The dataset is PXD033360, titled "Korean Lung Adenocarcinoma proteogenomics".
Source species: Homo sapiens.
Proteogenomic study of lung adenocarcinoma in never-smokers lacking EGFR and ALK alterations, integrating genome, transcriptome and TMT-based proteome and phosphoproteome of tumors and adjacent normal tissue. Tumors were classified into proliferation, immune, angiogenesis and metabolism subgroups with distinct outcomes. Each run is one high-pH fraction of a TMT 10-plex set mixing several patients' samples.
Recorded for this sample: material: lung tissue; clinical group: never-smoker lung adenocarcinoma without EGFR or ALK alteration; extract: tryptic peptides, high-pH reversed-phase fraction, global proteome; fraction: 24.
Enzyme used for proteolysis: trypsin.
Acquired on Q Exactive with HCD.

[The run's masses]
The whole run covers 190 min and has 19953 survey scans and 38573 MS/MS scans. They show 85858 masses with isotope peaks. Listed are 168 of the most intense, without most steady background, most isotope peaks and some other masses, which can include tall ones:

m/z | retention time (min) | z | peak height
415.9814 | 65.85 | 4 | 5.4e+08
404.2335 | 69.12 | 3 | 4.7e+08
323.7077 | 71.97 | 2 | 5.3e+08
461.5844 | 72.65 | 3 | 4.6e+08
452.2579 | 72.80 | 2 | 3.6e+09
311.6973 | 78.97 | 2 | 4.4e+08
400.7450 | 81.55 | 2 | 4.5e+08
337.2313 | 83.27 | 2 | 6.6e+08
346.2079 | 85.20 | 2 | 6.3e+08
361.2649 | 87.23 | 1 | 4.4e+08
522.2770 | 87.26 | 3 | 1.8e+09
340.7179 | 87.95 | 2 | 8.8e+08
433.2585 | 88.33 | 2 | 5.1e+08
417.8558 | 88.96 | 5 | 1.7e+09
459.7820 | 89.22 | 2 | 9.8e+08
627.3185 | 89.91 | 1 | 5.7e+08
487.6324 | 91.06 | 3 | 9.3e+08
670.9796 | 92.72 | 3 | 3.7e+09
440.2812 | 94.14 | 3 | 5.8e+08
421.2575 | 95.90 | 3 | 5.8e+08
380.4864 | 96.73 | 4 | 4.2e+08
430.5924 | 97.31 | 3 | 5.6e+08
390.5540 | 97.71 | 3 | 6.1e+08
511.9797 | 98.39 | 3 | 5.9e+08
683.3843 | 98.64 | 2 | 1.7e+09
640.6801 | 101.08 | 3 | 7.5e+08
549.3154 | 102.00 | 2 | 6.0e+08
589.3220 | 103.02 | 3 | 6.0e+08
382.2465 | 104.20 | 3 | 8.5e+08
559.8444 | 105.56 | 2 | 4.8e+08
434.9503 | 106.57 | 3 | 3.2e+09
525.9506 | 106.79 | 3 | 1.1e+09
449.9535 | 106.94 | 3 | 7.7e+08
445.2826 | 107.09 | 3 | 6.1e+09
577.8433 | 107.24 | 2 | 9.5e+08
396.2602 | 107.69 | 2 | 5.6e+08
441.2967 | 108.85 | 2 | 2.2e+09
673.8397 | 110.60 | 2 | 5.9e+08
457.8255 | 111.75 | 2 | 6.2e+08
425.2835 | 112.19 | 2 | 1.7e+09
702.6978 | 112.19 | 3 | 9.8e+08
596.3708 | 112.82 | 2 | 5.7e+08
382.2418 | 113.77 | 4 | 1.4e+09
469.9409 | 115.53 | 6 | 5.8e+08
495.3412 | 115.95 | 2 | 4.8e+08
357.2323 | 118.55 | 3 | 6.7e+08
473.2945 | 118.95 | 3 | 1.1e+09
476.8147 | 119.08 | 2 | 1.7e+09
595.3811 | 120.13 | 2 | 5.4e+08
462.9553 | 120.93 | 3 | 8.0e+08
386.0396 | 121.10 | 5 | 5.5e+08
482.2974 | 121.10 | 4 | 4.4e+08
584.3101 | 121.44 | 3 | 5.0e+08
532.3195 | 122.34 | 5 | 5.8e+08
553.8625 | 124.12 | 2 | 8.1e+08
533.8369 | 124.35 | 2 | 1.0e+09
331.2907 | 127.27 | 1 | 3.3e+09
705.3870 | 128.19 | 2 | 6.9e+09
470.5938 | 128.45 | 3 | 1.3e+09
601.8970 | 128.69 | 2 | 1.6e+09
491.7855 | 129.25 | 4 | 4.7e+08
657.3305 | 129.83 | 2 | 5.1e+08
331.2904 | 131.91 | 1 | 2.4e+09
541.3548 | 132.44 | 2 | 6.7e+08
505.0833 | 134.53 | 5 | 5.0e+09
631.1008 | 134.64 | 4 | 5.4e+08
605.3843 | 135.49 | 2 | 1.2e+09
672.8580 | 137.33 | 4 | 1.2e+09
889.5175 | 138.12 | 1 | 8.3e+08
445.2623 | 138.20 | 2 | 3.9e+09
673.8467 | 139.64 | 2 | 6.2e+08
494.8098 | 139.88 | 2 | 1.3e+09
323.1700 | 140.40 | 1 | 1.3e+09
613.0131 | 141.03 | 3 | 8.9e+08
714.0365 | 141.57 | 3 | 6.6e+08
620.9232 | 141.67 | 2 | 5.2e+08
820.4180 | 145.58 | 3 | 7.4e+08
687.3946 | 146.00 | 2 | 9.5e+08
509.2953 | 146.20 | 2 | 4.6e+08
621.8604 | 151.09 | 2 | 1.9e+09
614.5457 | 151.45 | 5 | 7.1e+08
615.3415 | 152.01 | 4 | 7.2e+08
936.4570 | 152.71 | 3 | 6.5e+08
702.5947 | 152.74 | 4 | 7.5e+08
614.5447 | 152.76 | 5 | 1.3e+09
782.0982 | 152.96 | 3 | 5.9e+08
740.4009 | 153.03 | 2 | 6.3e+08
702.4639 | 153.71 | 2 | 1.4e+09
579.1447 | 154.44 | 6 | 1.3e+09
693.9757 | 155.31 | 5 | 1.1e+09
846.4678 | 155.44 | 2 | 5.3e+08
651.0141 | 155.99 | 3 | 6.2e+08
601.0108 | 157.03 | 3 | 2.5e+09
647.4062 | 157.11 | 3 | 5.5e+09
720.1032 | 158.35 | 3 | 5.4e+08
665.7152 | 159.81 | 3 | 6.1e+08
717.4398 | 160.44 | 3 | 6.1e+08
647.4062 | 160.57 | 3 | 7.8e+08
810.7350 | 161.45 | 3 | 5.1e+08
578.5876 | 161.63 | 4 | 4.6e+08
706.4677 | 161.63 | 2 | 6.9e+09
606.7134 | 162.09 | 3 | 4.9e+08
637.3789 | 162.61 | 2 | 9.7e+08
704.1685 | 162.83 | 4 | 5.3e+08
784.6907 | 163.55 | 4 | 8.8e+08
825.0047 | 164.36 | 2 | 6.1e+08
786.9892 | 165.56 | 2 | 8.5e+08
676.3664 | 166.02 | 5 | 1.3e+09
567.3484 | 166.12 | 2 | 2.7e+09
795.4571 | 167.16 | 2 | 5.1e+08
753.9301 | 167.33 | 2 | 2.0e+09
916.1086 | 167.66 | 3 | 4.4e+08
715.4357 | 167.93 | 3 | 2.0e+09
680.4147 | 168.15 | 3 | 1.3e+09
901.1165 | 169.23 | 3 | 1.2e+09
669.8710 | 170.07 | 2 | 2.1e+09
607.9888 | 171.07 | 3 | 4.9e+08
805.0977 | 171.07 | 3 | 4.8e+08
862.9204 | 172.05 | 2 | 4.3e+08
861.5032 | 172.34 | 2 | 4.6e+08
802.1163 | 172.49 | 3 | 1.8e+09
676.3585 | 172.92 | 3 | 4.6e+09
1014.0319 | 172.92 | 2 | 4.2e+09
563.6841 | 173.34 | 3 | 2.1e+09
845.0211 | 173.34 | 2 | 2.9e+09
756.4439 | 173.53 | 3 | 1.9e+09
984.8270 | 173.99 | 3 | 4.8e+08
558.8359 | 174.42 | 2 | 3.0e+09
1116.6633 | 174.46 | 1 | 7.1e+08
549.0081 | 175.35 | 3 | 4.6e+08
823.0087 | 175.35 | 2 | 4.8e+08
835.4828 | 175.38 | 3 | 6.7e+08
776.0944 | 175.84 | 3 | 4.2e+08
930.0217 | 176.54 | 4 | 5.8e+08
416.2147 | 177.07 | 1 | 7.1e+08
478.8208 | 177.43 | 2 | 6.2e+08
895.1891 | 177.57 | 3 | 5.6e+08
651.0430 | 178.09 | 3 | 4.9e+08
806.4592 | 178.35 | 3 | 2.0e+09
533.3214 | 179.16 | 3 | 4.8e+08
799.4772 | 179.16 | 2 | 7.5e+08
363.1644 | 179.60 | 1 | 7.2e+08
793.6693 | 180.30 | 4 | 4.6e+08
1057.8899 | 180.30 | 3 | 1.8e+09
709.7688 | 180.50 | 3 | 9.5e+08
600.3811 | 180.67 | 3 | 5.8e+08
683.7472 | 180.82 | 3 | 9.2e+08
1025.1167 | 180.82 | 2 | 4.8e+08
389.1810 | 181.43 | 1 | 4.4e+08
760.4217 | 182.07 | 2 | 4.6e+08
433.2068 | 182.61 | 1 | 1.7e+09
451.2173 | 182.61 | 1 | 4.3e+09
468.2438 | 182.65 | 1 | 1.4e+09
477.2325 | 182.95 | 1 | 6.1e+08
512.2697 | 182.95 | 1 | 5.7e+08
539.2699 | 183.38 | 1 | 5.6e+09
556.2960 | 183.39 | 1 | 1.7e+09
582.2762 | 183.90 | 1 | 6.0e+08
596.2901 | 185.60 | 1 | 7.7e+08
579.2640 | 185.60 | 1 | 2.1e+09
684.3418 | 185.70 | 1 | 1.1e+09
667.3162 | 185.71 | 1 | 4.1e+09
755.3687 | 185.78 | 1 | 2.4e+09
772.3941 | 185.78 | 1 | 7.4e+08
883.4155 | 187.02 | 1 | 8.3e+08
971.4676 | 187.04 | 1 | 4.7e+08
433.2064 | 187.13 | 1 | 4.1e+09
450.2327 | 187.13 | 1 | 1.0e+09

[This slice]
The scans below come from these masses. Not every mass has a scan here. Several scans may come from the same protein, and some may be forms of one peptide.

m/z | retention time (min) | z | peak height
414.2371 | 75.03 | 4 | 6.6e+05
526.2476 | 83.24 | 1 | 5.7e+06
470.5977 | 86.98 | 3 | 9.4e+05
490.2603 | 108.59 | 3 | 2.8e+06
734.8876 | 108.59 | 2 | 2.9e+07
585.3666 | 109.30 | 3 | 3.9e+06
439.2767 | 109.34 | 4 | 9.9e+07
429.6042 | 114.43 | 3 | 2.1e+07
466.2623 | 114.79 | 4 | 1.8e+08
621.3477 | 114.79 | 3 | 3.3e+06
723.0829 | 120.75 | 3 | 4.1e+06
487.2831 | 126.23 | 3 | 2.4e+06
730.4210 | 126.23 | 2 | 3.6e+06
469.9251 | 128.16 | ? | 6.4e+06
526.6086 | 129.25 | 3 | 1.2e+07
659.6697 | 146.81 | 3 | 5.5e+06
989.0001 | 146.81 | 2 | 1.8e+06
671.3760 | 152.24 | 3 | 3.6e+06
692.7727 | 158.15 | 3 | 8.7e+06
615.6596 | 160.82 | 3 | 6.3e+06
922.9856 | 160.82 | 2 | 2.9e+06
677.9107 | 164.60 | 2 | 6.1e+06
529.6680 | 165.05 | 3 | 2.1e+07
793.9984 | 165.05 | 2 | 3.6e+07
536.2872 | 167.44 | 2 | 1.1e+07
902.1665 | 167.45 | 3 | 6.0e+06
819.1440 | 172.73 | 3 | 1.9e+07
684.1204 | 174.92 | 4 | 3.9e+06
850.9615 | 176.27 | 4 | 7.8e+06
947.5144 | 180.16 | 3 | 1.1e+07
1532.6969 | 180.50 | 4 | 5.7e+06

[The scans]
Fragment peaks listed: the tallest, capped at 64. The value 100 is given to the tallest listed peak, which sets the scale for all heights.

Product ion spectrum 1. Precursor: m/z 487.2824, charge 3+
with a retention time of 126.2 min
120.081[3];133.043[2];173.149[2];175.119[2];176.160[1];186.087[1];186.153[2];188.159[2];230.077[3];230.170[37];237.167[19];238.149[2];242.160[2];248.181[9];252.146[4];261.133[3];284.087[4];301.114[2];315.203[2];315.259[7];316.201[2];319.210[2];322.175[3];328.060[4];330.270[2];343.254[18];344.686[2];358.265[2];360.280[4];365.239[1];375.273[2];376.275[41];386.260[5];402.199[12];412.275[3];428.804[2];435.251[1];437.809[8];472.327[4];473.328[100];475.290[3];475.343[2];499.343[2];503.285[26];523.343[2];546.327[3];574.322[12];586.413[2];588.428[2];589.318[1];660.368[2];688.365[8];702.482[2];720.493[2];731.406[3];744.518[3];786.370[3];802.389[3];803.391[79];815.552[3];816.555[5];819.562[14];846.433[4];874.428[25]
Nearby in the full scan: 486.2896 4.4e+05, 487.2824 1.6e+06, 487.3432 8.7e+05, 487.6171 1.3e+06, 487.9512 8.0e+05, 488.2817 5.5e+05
Ranked matches: {"[TMT6plex]-IC[Carbamidomethyl]ANDAIPK[TMT6plex]": "99%"}
Matched peaks:
473.33,y2
803.39,b5
376.28,y1
230.17,whole tag
503.29,b2
874.43,b6
237.17,y2²⁺
343.25,b1
574.32,b3
688.37,b4
315.26,a1
846.43,a6
546.33,a3
786.37,b5-NH3
475.29,a2
230.08,int. ND
358.27,y1-H2O
301.11,int. AND
586.41,y3
660.37,a4
133.04,Imm-C(cam)
186.09,int. AN
435.25,y6-NH3²⁺

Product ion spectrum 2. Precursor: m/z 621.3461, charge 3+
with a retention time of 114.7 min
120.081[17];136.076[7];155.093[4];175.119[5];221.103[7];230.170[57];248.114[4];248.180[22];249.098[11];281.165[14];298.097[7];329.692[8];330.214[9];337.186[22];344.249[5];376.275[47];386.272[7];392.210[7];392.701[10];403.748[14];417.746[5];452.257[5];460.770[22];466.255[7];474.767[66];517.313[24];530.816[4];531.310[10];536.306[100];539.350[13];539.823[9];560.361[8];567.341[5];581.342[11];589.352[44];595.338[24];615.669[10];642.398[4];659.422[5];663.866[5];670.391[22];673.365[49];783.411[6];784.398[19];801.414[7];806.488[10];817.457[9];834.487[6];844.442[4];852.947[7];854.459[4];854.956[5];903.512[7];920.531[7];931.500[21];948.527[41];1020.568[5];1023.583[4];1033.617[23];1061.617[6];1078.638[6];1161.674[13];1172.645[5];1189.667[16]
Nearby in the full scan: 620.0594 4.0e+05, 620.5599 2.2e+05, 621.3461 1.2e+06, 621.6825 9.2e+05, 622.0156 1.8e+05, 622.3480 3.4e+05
Ranked matches: {"[TMT6plex]-RLGMFNIQHC[Carbamidomethyl]K[TMT6plex]": "99%"}
Matched peaks:
536.31,y2
474.77,b6²⁺
230.17,whole tag
673.37,y3
376.28,y1
948.53,b6
595.34,b8²⁺
1033.62,a7
670.39,b4-NH3
337.19,y3²⁺
931.50,b6-NH3
784.40,y4-NH3
120.08,Imm-F
1189.67,b8
539.35,b3-NH3
1161.67,a8
392.70,y4-NH3²⁺
615.67,prec-NH3³⁺
806.49,a5
531.31,b7²⁺
817.46,b5-NH3
386.27,b1
466.26,b6-NH3²⁺
920.53,a6
298.10,int. HC[Carbamidomethyl]
783.41,y4-H2O
1061.62,b7
834.49,b5
1172.65,b8-NH3
663.87,b9²⁺
417.75,b5²⁺

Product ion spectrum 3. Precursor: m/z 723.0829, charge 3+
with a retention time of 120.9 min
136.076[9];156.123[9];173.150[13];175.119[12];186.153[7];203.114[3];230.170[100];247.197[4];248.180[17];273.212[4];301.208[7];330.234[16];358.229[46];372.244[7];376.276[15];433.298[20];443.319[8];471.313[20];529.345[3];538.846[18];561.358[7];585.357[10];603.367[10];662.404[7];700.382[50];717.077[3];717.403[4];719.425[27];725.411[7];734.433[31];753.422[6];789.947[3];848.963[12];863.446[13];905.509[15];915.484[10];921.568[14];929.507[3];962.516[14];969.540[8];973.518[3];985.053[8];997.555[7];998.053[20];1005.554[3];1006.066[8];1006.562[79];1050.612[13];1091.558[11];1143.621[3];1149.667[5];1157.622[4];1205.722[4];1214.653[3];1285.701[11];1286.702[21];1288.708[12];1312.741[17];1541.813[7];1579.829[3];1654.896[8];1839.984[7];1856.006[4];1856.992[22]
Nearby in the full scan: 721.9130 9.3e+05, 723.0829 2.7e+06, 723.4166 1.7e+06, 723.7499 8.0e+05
Ranked matches: {"[TMT6plex]-QINDYVEK[TMT6plex]GTQGK[TMT6plex]": "99%"}
Matched peaks:
230.17,whole tag
700.38,b4
358.23,b1
734.43,y9²⁺
719.43,y5
471.31,b2
433.30,y2
538.85,y6²⁺
330.23,a1
376.28,y1
905.51,y12²⁺
962.52,b6
863.45,b5
848.96,y11²⁺
1091.56,b7
603.37,y7²⁺
585.36,b3
136.08,Imm-Y
443.32,a2
561.36,y3
662.40,y4
753.42,b9²⁺
717.40,prec-NH3³⁺
1205.72,y7
717.08,prec-H2O³⁺

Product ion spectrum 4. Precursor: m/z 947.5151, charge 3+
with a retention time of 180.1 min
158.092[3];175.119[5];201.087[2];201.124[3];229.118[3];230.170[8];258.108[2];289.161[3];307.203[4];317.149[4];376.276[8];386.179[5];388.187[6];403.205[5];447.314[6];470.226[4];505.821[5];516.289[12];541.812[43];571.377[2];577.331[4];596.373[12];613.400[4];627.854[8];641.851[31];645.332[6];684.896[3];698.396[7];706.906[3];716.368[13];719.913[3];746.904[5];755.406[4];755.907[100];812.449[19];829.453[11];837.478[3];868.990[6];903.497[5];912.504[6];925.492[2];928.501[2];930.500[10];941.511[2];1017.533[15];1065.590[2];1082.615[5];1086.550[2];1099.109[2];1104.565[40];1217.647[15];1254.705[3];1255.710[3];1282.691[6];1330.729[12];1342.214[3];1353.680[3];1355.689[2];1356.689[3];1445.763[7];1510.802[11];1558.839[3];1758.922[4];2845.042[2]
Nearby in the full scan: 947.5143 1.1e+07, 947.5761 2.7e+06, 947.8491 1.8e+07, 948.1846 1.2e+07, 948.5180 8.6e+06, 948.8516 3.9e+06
Ranked matches: {"[TMT6plex]-GGLRPGSLDAEIDLLSSTLAELNGGR": "99%"}
Matched peaks:
755.91,b13²⁺
541.81,b9²⁺
1104.57,y11
641.85,b11²⁺
812.45,b14²⁺
1217.65,y12
1017.53,y10
716.37,y7
516.29,y5
596.37,b4-NH3
1330.73,y13
829.45,y8
1510.80,b13
930.50,y9
230.17,whole tag
1445.76,y14
698.40,b12²⁺
1282.69,b11
868.99,b15²⁺
645.33,y6
912.50,b16²⁺
1082.62,b9
175.12,y1
903.50,b16-H2O²⁺
386.18,y4-NH3
403.21,y4
746.90,b13-H2O²⁺
1758.92,y17
307.20,b4²⁺
470.23,int. PGSLD
613.40,b4
577.33,b10²⁺
289.16,y3
158.09,y1-NH3
1558.84,y15
229.12,int. LD
837.48,b7-NH3
1255.71,a11+i
201.12,int. SL
1254.71,a11
201.09,int. AE
1065.59,b9-NH3
1086.55,y11-H2O
941.51,prec-H2O³⁺

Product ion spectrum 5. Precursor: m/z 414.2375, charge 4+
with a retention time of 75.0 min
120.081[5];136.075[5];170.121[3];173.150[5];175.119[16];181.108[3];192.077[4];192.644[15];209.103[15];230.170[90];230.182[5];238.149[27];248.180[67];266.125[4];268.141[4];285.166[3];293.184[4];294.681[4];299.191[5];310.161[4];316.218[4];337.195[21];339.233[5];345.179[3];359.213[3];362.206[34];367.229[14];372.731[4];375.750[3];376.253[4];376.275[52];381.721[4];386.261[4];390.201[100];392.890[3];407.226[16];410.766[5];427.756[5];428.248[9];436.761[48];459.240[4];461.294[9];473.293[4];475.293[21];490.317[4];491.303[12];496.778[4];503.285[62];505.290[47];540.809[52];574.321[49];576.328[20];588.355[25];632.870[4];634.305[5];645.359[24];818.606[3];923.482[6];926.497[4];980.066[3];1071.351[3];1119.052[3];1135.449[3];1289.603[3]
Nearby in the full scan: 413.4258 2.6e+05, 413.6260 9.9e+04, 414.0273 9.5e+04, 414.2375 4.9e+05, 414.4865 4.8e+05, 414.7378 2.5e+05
Ranked matches: {"[TMT6plex]-C[Carbamidomethyl]IAAHQRPDK[TMT6plex]": "99%"}
Matched peaks:
390.20,b1
230.17,whole tag
503.29,b2
540.81,y7²⁺
376.28,y1
574.32,b3
436.76,y5²⁺
505.29,y6²⁺
362.21,a1
588.36,y3
645.36,b4
337.20,y6³⁺
475.29,a2
576.33,y8²⁺
209.10,int. AH
491.30,y2
428.25,y5-NH3²⁺
427.76,y5-H2O²⁺
294.68,y3²⁺
632.87,y9²⁺
372.73,y4²⁺
496.78,y6-NH3²⁺
266.13,int. HQ
473.29,y2-H2O
285.17,int. QR
181.11,int. AH-CO

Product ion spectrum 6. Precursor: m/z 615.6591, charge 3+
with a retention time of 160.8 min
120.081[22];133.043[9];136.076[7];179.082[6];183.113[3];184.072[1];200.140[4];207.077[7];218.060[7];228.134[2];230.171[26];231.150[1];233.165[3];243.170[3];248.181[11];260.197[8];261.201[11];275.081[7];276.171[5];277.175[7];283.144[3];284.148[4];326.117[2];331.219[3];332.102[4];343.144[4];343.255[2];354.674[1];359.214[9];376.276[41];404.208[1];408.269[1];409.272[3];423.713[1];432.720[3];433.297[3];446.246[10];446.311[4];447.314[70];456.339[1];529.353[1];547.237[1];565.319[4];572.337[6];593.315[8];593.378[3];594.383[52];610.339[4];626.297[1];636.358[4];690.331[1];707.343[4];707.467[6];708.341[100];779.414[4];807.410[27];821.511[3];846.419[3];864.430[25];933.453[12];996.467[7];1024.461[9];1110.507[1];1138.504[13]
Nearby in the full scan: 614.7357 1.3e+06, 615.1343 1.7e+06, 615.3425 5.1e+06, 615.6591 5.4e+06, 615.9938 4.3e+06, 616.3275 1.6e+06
Ranked matches: {"[TMT6plex]-ESFDVGC[Carbamidomethyl]NLFAK[TMT6plex]": "99%"}
Matched peaks:
708.34,b4
447.31,y2
594.38,y3
376.28,y1
807.41,b5
230.17,whole tag
864.43,b6
120.08,Imm-F
1138.50,b8
446.25,b2
359.21,b1
133.04,Imm-C(cam)
1024.46,b7
593.32,b3
218.06,int. GC[Carbamidomethyl]
996.47,a7
275.08,int. C[Carbamidomethyl]N
707.47,y4
200.14,int. NL-CO
332.10,int. GC[Carbamidomethyl]N
779.41,a5
565.32,a3
821.51,y5
331.22,a1
846.42,b6-H2O
228.13,int. NL
1110.51,a8
690.33,b4-H2O

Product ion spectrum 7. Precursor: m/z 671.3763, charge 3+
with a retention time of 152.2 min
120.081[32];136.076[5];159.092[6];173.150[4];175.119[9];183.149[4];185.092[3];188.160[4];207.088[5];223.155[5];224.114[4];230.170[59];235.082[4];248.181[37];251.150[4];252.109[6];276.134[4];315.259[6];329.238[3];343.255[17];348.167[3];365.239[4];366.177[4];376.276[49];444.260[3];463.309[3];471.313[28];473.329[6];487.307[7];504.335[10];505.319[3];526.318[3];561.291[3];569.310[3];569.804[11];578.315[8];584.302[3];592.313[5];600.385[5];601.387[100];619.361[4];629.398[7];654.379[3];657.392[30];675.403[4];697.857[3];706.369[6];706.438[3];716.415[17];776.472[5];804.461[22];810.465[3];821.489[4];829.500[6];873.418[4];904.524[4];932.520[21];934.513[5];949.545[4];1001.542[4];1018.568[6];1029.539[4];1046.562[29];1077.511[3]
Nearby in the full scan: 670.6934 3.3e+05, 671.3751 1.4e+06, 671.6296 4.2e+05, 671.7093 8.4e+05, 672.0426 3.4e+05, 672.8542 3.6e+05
Ranked matches: {"[TMT6plex]-LQWFQNHLDPQK[TMT6plex]": "99%"}
Matched peaks:
601.39,y3
230.17,whole tag
376.28,y1
120.08,Imm-F
657.39,b3
1046.56,b6
471.31,b2
804.46,b4
932.52,b5
343.26,b1
716.42,y4
504.34,y2
487.31,y2-NH3
629.40,a3
315.26,a1
159.09,Imm-W
1018.57,a6
829.50,y5
252.11,int. NH
706.37,b9²⁺
592.31,b7²⁺
223.16,int. HL-CO
251.15,int. HL
224.11,int. NH-CO
904.52,a5
276.13,int. FQ
366.18,int. HLD
1029.54,b6-NH3
697.86,b9-NH3²⁺

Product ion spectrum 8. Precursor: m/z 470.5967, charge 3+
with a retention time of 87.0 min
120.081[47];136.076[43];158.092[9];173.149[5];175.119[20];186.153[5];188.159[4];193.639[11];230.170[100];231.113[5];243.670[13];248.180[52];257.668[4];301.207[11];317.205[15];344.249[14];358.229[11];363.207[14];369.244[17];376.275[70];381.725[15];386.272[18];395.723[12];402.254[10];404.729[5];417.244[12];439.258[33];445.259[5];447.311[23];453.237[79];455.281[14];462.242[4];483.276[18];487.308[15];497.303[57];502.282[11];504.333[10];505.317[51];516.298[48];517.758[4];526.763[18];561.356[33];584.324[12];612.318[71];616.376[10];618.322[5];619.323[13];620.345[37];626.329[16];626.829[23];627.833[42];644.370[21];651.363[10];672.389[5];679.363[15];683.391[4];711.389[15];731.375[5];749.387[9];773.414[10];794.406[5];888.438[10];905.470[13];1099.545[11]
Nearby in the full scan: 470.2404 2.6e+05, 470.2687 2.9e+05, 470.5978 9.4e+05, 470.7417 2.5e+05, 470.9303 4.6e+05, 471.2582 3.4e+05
Ranked matches: {"[TMT6plex]-RQFEDEK[TMT6plex]": "99%"}
Matched peaks:
230.17,whole tag
453.24,b5²⁺
376.28,y1
497.30,b2-NH3
505.32,y2
120.08,Imm-F
620.35,y3
644.37,b3-NH3
386.27,b1
487.31,y2-H2O
905.47,b5
395.72,b4²⁺
193.64,b1²⁺
888.44,b5-NH3
773.41,b4-NH3
749.39,y4
731.38,y4-H2O
257.67,b2²⁺
517.76,b6²⁺

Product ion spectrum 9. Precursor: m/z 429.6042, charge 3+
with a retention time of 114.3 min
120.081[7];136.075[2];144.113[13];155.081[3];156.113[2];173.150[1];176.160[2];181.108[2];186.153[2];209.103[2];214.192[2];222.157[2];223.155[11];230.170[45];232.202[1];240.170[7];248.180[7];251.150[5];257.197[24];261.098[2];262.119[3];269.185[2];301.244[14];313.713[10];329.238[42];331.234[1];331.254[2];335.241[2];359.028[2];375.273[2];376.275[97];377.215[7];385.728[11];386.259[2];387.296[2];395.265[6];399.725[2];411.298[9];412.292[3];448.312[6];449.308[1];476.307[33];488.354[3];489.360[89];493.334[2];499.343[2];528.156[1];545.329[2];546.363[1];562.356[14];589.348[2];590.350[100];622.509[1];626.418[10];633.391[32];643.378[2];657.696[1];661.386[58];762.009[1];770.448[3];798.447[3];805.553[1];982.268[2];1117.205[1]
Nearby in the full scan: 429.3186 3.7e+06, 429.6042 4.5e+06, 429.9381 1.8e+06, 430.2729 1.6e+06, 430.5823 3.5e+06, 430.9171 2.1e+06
Ranked matches: {"[TMT6plex]-VFNAHIK[TMT6plex]": "99%"}
Matched peaks:
590.35,b3
376.28,y1
489.36,y2
661.39,b4
230.17,whole tag
329.24,b1
476.31,b2
633.39,a4
301.24,a1
562.36,a3
223.16,int. HI-CO
313.71,y3²⁺
626.42,y3
120.08,Imm-F
448.31,a2
251.15,int. HI
770.45,a5
798.45,b5
262.12,int. FN
209.10,int. AH
181.11,int. AH-CO
399.73,b5²⁺
643.38,b4-H2O

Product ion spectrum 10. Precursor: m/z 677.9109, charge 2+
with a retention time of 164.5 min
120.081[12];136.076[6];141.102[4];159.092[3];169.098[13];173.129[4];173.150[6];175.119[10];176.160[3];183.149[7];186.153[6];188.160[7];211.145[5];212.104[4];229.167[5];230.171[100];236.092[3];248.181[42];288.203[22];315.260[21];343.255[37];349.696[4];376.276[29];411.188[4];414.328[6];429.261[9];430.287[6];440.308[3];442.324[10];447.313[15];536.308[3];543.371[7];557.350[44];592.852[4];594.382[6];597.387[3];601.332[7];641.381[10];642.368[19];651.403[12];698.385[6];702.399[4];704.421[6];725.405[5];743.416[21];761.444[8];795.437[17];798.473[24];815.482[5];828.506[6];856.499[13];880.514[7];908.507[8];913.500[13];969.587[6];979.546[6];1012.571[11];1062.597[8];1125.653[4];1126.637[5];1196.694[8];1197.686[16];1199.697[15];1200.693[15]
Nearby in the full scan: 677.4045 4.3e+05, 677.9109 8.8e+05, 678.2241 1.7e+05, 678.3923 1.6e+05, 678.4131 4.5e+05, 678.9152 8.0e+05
Ranked matches: {"[TMT6plex]-LVDFGFAK[TMT6plex]": "99%"}
Matched peaks:
230.17,whole tag
557.35,b3
343.26,b1
376.28,y1
798.47,y5
315.26,a1
447.31,y2
913.50,y6
651.40,y4
120.08,Imm-F
1012.57,y7
442.32,b2
761.44,b5
908.51,b6
880.51,a6
430.29,y2-NH3
414.33,a2
704.42,b4
979.55,b7
594.38,y3

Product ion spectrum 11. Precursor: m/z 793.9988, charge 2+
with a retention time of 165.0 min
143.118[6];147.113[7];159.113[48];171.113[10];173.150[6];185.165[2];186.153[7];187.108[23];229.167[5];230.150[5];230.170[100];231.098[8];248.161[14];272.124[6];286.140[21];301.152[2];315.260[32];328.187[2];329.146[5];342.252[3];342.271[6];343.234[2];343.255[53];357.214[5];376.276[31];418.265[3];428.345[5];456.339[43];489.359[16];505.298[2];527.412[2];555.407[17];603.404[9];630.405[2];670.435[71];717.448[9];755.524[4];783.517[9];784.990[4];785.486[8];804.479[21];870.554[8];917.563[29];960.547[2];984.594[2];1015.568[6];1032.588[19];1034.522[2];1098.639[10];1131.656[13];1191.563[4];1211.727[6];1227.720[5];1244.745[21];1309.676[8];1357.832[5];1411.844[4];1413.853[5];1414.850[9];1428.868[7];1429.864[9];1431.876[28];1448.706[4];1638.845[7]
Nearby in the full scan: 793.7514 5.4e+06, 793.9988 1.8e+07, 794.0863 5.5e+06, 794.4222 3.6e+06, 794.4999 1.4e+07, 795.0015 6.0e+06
Ranked matches: {"[TMT6plex]-ILVDISNNLK[TMT6plex]": "99%"}
Matched peaks:
230.17,whole tag
670.44,b4
343.26,b1
456.34,b2
315.26,a1
376.28,y1
917.56,y6
804.48,y5
1244.75,y9
1032.59,y7
555.41,b3
489.36,y2
1131.66,y8
1098.64,b8
603.40,y3
717.45,y4
783.52,b5
785.49,prec-NH3²⁺
870.55,b6
1015.57,y7-NH3
1211.73,b9
428.35,a2
1227.72,y9-NH3
755.52,a5
784.99,prec-H2O²⁺
527.41,a3
984.59,b7
328.19,int. LVD

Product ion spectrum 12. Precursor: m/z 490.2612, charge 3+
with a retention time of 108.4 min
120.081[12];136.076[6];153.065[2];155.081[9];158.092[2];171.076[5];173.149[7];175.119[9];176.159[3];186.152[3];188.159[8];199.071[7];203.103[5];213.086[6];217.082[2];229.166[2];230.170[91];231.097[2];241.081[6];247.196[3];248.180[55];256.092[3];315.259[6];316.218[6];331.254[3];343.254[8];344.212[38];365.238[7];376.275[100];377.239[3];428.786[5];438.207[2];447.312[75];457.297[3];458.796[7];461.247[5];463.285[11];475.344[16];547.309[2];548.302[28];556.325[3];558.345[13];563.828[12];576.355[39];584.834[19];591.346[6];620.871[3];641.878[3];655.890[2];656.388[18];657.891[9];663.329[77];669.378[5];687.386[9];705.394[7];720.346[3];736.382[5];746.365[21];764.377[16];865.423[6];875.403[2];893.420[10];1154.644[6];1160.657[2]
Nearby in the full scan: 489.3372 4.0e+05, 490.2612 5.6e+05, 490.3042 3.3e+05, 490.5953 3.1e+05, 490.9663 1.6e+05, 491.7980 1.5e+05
Ranked matches: {"[TMT6plex]-NFGDTEEAK[TMT6plex]": "99%"}
Matched peaks:
376.28,y1
230.17,whole tag
663.33,b4
447.31,y2
576.36,y3
344.21,b1
548.30,b3
746.37,b5-H2O
764.38,b5
558.35,y3-H2O
120.08,Imm-F
463.29,a2
893.42,b6
687.39,y4-H2O
199.07,int. DT-H2O
705.39,y4
213.09,int. TE-H2O
865.42,a6
316.22,a1
736.38,a5
203.10,int. TE-CO
231.10,int. TE
875.40,b6-H2O
217.08,int. DT

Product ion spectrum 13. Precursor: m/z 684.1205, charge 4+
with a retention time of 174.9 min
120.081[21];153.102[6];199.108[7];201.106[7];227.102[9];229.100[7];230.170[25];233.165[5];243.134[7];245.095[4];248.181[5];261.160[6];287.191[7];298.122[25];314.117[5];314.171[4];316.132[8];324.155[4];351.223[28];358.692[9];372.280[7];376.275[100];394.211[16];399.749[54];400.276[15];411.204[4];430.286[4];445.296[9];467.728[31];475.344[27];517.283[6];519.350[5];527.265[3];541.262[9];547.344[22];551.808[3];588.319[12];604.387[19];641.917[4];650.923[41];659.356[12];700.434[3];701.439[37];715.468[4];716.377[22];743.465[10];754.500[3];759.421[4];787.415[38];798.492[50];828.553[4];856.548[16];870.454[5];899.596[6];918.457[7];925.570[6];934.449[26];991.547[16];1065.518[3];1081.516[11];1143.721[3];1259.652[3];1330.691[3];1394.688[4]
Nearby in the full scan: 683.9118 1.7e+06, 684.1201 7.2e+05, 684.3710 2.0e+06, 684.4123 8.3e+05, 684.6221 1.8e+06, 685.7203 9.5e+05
Ranked matches: {"[TMT6plex]-GTEAAGAM[Oxidation]FLEAIPMSIPPEVK[TMT6plex]": "99%"}
Matched peaks:
376.28,y1
399.75,y5²⁺
798.49,y5
787.42,b7
701.44,y4
351.22,y4²⁺
475.34,y2
934.45,b8
298.12,int. PMS-H2O
230.17,whole tag
716.38,b6
120.08,Imm-F
604.39,y3
588.32,b4
659.36,b5
1081.52,b9
227.10,int. PE
316.13,int. PMS
201.11,int. PM-CO
243.13,int. LE
287.19,b1
199.11,int. PE-CO
229.10,int. PM
517.28,b3
261.16,int. FL
870.45,b8-CH4SO
233.17,int. FL-CO
759.42,a7
324.16,int. PPE
314.17,int. LEA
1394.69,b12
1259.65,b11-CH4SO
1330.69,b12-CH4SO

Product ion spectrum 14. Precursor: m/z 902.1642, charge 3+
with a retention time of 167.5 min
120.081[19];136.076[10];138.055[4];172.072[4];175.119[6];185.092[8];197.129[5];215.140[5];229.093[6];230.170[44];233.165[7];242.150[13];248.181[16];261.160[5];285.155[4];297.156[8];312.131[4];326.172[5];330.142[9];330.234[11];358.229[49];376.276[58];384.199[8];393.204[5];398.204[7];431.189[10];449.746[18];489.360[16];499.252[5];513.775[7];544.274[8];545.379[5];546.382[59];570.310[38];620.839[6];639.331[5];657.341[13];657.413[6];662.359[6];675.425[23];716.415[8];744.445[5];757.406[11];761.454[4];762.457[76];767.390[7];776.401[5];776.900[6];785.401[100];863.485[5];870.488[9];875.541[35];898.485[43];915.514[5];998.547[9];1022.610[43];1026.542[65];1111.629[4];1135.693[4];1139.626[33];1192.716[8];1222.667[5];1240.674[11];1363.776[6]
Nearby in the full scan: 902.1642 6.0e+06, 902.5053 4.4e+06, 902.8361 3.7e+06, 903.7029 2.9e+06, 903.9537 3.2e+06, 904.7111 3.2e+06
Ranked matches: {"[TMT6plex]-QPDSQLQLTTGNGLFLSEGLK[TMT6plex]": "99%"}
Matched peaks:
785.40,b5
762.46,y5
1026.54,b7
546.38,y3
376.28,y1
358.23,b1
230.17,whole tag
1022.61,y7
898.49,b6
570.31,b3
875.54,y6
1139.63,b8
675.43,y4
120.08,Imm-F
489.36,y2
657.34,b4
242.15,int. QL
757.41,a5
330.23,a1
1240.67,b9
998.55,a7
870.49,a6
330.14,int. TGNG
1192.72,y9
233.17,int. LF-CO
767.39,b5-H2O
657.41,y4-H2O
1363.78,y11
229.09,int. GNG
197.13,int. LT-H2O
744.45,y5-H2O
261.16,int. LF
215.14,int. LT
639.33,b4-H2O
1222.67,b9-H2O
1135.69,y8
1111.63,a8
285.16,int. NGL
172.07,int. GN

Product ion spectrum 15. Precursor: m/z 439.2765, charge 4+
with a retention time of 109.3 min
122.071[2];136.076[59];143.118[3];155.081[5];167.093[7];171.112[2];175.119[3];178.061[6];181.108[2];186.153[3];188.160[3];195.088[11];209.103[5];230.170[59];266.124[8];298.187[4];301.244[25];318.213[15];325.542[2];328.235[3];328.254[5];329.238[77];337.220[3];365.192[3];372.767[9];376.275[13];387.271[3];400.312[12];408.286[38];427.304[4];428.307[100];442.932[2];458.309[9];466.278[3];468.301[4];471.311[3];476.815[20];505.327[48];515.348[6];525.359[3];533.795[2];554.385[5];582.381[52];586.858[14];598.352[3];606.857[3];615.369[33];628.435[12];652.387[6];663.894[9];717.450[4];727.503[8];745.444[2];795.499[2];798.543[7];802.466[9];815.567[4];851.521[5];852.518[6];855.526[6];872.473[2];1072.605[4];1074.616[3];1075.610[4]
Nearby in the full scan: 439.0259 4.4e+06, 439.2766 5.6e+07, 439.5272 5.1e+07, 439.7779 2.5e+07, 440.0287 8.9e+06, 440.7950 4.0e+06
Ranked matches: {"[TMT6plex]-VVPGYGHAVLRK[TMT6plex]": "99%"}
Matched peaks:
428.31,b2
329.24,b1
230.17,whole tag
136.08,Imm-Y
582.38,b4
505.33,y7²⁺
408.29,y5²⁺
615.37,y9²⁺
301.24,a1
476.82,y6²⁺
318.21,y6³⁺
586.86,y8²⁺
376.28,y1
628.44,y3-NH3
400.31,a2
195.09,int. GH
802.47,b6
372.77,y4²⁺
663.89,y10²⁺
266.12,int. GHA
727.50,y4-NH3
167.09,int. GH-CO
798.54,y5-NH3
515.35,y2-NH3
554.39,a4
155.08,int. PG
209.10,int. HA
815.57,y5
717.45,a5
468.30,y6-NH3²⁺
143.12,int. AV-CO
365.19,int. GHAV
337.22,y7³⁺
606.86,y9-NH3²⁺
525.36,b3
442.93,y10³⁺
171.11,int. AV
181.11,int. HA-CO
745.44,b5

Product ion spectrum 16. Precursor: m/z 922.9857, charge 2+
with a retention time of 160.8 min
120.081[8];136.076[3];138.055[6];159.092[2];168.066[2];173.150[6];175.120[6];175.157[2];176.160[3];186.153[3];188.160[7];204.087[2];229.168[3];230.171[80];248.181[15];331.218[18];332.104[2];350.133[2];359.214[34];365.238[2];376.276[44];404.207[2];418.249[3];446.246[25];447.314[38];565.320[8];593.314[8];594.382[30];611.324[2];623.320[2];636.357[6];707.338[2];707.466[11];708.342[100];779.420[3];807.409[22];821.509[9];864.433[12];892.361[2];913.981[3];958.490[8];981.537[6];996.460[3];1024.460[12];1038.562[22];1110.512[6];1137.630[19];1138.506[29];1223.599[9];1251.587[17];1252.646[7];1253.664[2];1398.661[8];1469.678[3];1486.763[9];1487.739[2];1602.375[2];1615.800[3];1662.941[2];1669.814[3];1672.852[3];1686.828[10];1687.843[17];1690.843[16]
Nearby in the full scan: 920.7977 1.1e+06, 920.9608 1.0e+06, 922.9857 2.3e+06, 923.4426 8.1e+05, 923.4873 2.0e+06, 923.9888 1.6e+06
Same neutral mass as scan 6, at another charge and at about the same time. The peaks in common include that scan's b6, b7, b8, y1, y2, y3, y4 and y5.
Ranked matches: {"[TMT6plex]-ESFDVGC[Carbamidomethyl]NLFAK[TMT6plex]": "99%"}
Matched peaks:
708.34,b4
230.17,whole tag
376.28,y1
447.31,y2
359.21,b1
594.38,y3
1138.51,b8
446.25,b2
807.41,b5
1038.56,y7
1137.63,y8
331.22,a1
1251.59,b9
1024.46,b7
864.43,b6
707.47,y4
821.51,y5
1223.60,a9
1486.76,y11
593.31,b3
1398.66,b10
565.32,a3
120.08,Imm-F
981.54,y6
1110.51,a8
418.25,a2
913.98,prec-H2O²⁺
996.46,a7
779.42,a5
332.10,int. GC[Carbamidomethyl]N
350.13,int. SFD

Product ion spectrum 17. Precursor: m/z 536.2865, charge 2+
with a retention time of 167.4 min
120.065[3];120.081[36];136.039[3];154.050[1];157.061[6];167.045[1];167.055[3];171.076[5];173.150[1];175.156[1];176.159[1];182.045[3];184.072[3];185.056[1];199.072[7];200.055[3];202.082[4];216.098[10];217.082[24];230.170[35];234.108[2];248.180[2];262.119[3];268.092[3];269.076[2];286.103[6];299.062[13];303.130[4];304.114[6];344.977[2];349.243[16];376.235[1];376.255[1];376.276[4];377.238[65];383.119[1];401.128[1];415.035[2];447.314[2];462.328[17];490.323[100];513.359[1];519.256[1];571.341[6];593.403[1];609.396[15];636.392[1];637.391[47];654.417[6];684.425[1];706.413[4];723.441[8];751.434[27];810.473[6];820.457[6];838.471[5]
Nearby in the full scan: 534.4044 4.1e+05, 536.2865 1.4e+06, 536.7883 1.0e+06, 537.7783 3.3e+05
Ranked matches: {"[TMT6plex]-FLFNSNT": "99%"}
Matched peaks:
490.32,b2
377.24,b1
637.39,b3
120.08,Imm-F
230.17,whole tag
751.43,b4
217.08,y2-NH3
462.33,a2
349.24,a1
609.40,a3
216.10,y2-H2O
723.44,a4
304.11,y3-NH3
810.47,a5
820.46,b5-H2O
838.47,b5
303.13,y3-H2O
202.08,int. NS
262.12,int. FN
120.07,y1
184.07,int. NS-H2O
234.11,y2

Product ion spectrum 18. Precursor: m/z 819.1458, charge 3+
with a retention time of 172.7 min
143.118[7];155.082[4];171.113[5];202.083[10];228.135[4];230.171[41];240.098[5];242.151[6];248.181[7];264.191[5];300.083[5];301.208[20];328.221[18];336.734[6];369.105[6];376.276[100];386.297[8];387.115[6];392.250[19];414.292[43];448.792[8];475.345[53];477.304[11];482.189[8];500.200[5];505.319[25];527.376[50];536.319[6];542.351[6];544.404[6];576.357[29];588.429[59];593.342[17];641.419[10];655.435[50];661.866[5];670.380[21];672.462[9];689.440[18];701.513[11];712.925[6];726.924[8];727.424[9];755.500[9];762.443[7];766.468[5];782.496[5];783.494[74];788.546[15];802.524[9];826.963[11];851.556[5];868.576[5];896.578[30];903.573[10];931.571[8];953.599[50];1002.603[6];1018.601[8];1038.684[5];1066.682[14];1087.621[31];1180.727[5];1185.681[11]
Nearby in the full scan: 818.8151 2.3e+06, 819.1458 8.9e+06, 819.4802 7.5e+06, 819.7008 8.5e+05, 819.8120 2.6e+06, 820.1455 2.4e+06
Ranked matches: {"[TMT6plex]-RWLLLC[Carbamidomethyl]NPGLAELIAEK[TMT6plex] via the M+1 peak": "99%"}
Matched peaks:
376.28,y1
230.17,whole tag
576.36,y3
505.32,y2
670.38,b9²⁺
689.44,y4
593.34,b7²⁺
1185.68,b7
826.96,b12²⁺
802.52,y5
727.42,b10²⁺+i
931.57,y6
726.92,b10²⁺
762.44,b11²⁺
536.32,b6²⁺
242.15,int. GLA
1002.60,y7
661.87,b9-NH3²⁺

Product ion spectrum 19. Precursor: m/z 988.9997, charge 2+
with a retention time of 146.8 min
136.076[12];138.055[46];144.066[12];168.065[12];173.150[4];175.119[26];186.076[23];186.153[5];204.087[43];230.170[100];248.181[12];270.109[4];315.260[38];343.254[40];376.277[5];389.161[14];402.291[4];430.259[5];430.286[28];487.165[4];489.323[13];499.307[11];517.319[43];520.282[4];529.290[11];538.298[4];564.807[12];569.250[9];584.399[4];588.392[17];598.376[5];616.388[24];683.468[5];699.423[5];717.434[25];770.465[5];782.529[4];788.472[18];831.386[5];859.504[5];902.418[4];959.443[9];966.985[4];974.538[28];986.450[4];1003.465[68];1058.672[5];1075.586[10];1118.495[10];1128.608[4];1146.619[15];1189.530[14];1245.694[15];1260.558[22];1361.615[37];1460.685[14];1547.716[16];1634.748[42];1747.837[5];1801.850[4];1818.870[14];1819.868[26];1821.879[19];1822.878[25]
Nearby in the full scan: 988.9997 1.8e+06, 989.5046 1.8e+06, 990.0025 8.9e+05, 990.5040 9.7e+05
Ranked matches: {"[TMT6plex]-LSSVTAADTAVYYC[Carbamidomethyl]AR": "99%"}
Matched peaks:
230.17,whole tag
1003.47,y8
517.32,b3
1634.75,y15
343.25,b1
315.26,a1
1361.62,y12
974.54,b8
430.29,b2
175.12,y1
717.43,b5
616.39,b4
1260.56,y11
788.47,b6
588.39,a4
1547.72,y14
1245.69,b11
1146.62,b10
389.16,y3-NH3
1189.53,y10
1460.69,y13
489.32,a3
136.08,Imm-Y
499.31,b3-H2O
1118.50,y9
1075.59,b9
569.25,y4
770.47,b6-H2O
598.38,b4-H2O
859.50,b7
699.42,b5-H2O
831.39,y6
902.42,y7
402.29,a2
487.17,int. YYC[Carbamidomethyl]
1128.61,b10-H2O

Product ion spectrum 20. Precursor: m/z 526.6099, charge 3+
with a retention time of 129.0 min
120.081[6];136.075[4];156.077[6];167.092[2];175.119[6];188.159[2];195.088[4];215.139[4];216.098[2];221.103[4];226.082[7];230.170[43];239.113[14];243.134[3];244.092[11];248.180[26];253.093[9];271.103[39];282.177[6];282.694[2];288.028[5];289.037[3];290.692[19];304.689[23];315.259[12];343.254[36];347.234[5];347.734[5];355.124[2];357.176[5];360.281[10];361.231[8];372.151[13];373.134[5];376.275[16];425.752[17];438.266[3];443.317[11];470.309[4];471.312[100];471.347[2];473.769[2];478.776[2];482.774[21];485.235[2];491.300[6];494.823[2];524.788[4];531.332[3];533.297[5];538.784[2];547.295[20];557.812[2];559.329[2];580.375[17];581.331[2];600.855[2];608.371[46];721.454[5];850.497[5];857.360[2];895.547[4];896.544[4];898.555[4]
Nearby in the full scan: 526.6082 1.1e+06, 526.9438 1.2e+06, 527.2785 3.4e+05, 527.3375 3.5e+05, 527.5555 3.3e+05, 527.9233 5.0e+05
Ranked matches: {"[TMT6plex]-LQHLENELTHD": "99%"}
Matched peaks:
471.31,b2
608.37,b3
230.17,whole tag
271.10,y2
343.25,b1
304.69,b3²⁺
482.77,b6²⁺
547.30,b7²⁺
580.38,a3
425.75,b5²⁺
239.11,int. TH
372.15,y3
315.26,a1
443.32,a2
244.09,int. EN
253.09,y2-H2O
361.23,b4²⁺
226.08,int. EN-H2O
721.45,b4
373.13,int. ENE
357.18,int. LEN
850.50,b5
221.10,int. TH-H2O
215.14,int. LT
243.13,int. LE
538.78,b7-NH3²⁺
355.12,int. ENE-H2O
485.24,y4
473.77,b6-H2O²⁺
216.10,int. EN-CO
857.36,y7

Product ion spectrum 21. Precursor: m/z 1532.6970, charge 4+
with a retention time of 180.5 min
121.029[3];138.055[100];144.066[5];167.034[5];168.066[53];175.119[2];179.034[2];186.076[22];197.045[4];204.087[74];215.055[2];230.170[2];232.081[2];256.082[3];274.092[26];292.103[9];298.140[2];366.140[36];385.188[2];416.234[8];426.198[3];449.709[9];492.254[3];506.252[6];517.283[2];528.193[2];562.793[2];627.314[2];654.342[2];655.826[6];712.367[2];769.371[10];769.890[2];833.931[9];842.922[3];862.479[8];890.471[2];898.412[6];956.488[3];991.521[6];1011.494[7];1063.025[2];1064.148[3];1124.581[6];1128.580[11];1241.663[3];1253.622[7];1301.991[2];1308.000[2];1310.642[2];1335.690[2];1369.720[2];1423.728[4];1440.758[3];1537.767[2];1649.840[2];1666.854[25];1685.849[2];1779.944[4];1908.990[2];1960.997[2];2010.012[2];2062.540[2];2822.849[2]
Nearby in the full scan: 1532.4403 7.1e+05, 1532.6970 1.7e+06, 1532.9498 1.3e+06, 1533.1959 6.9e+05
Ranked matches: {"[TMT6plex]-ADTHDEILEGLNFN[Glycan:HexNAc4Hex5NeuAc2]LTEIPEAQIHEGFQELLR via the M+2 peak": "90%"}
Matched peaks:
138.06,HexNAc fragment
204.09,HexNAc
168.07,HexNAc-2H2O
366.14,HexHexNAc
274.09,NeuAc-H2O
1666.85,y14
186.08,HexNAc-H2O
1128.58,y9
769.37,b5
292.10,NeuAc
833.93,y14²⁺
449.71,b6²⁺
862.48,y7
416.23,b2
1011.49,b7
1253.62,b9
655.83,b10²⁺
991.52,y8
898.41,b6
506.25,b7²⁺
1124.58,b8
144.07,HexNAc fragment
1423.73,b11
1779.94,y15
1241.66,y10
842.92,b13²⁺
956.49,b15²⁺
1440.76,y12
426.20,int. PEAQ
627.31,b9²⁺
2062.54,Y1²⁺
1310.64,b10
1537.77,b12
1369.72,y11
654.34,b4
175.12,y1
1063.03,b17-NH3²⁺
1961.00,Y0²⁺
385.19,b5²⁺
562.79,b8²⁺
1908.99,y16
528.19,Hex2HexNAc
230.17,whole tag
712.37,b11²⁺
1649.84,y14-NH3
517.28,b3
298.14,int. PEA
890.47,y15²⁺

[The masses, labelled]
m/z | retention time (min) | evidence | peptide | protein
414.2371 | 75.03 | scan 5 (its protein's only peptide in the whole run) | [TMT6plex]-C[Carbamidomethyl]IAAHQRPDK[TMT6plex] | QTRT1 (rests on one peptide)
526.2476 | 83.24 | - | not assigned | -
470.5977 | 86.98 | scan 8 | [TMT6plex]-RQFEDEK[TMT6plex] | SEPTIN7
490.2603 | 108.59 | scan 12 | [TMT6plex]-NFGDTEEAK[TMT6plex] | SERPINA1
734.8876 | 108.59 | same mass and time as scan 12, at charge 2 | [TMT6plex]-NFGDTEEAK[TMT6plex] | SERPINA1
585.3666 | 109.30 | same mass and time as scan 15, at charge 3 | [TMT6plex]-VVPGYGHAVLRK[TMT6plex] | CS
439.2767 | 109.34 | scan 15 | [TMT6plex]-VVPGYGHAVLRK[TMT6plex] | CS
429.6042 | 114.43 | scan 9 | [TMT6plex]-VFNAHIK[TMT6plex] | DLAT
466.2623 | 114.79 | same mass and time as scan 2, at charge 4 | [TMT6plex]-RLGMFNIQHC[Carbamidomethyl]K[TMT6plex] | SERPINA1
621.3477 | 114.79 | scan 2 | [TMT6plex]-RLGMFNIQHC[Carbamidomethyl]K[TMT6plex] | SERPINA1
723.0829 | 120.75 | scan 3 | [TMT6plex]-QINDYVEK[TMT6plex]GTQGK[TMT6plex] | SERPINA1
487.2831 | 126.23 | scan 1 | [TMT6plex]-IC[Carbamidomethyl]ANDAIPK[TMT6plex] | TMA16
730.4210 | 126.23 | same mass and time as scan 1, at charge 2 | [TMT6plex]-IC[Carbamidomethyl]ANDAIPK[TMT6plex] | TMA16
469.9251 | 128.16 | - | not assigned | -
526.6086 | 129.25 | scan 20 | [TMT6plex]-LQHLENELTHD | SERPINA1
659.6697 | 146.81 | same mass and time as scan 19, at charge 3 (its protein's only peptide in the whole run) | [TMT6plex]-LSSVTAADTAVYYC[Carbamidomethyl]AR | IGHV4-34 (or a close relative) (rests on one peptide)
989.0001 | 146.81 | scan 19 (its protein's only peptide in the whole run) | [TMT6plex]-LSSVTAADTAVYYC[Carbamidomethyl]AR | IGHV4-34 (or a close relative) (rests on one peptide)
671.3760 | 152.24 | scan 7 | [TMT6plex]-LQWFQNHLDPQK[TMT6plex] | TMA16
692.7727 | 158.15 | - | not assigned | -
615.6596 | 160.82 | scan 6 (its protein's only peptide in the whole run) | [TMT6plex]-ESFDVGC[Carbamidomethyl]NLFAK[TMT6plex] | CLIC2 (rests on one peptide)
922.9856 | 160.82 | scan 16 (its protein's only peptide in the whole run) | [TMT6plex]-ESFDVGC[Carbamidomethyl]NLFAK[TMT6plex] | CLIC2 (rests on one peptide)
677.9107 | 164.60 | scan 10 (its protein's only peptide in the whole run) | [TMT6plex]-LVDFGFAK[TMT6plex] | PRKG1 (or a close relative) (rests on one peptide)
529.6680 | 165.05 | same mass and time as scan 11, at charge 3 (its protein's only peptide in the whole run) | [TMT6plex]-ILVDISNNLK[TMT6plex] | STEAP4 (rests on one peptide)
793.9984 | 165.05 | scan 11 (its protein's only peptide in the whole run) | [TMT6plex]-ILVDISNNLK[TMT6plex] | STEAP4 (rests on one peptide)
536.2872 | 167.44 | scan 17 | [TMT6plex]-FLFNSNT | PTPN1
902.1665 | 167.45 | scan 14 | [TMT6plex]-QPDSQLQLTTGNGLFLSEGLK[TMT6plex] | SERPINA1
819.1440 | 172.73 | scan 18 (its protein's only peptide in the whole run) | [TMT6plex]-RWLLLC[Carbamidomethyl]NPGLAELIAEK[TMT6plex] via the M+1 peak | PYGL (rests on one peptide)
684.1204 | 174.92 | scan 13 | [TMT6plex]-GTEAAGAM[Oxidation]FLEAIPMSIPPEVK[TMT6plex] | SERPINA1
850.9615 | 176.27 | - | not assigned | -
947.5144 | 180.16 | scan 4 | [TMT6plex]-GGLRPGSLDAEIDLLSSTLAELNGGR | TRIP6
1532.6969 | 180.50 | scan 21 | [TMT6plex]-ADTHDEILEGLNFN[Glycan:HexNAc4Hex5NeuAc2]LTEIPEAQIHEGFQELLR via the M+2 peak | SERPINA1

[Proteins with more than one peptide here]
- Scans 1 and 7: 2 peptides of Translation machinery-associated protein 16 (TMA16, Q96EY4). These scans cover residues 55-66 and 161-169 of its 203 residues.
- Scans 2, 3, 12, 13, 14, 20 and 21: 7 peptides of Alpha-1-antitrypsin (SERPINA1, P01009). These scans cover residues 94-125, 129-149, 170-178, 180-192, 247-257, 284-294 and 368-389 of its 418 residues.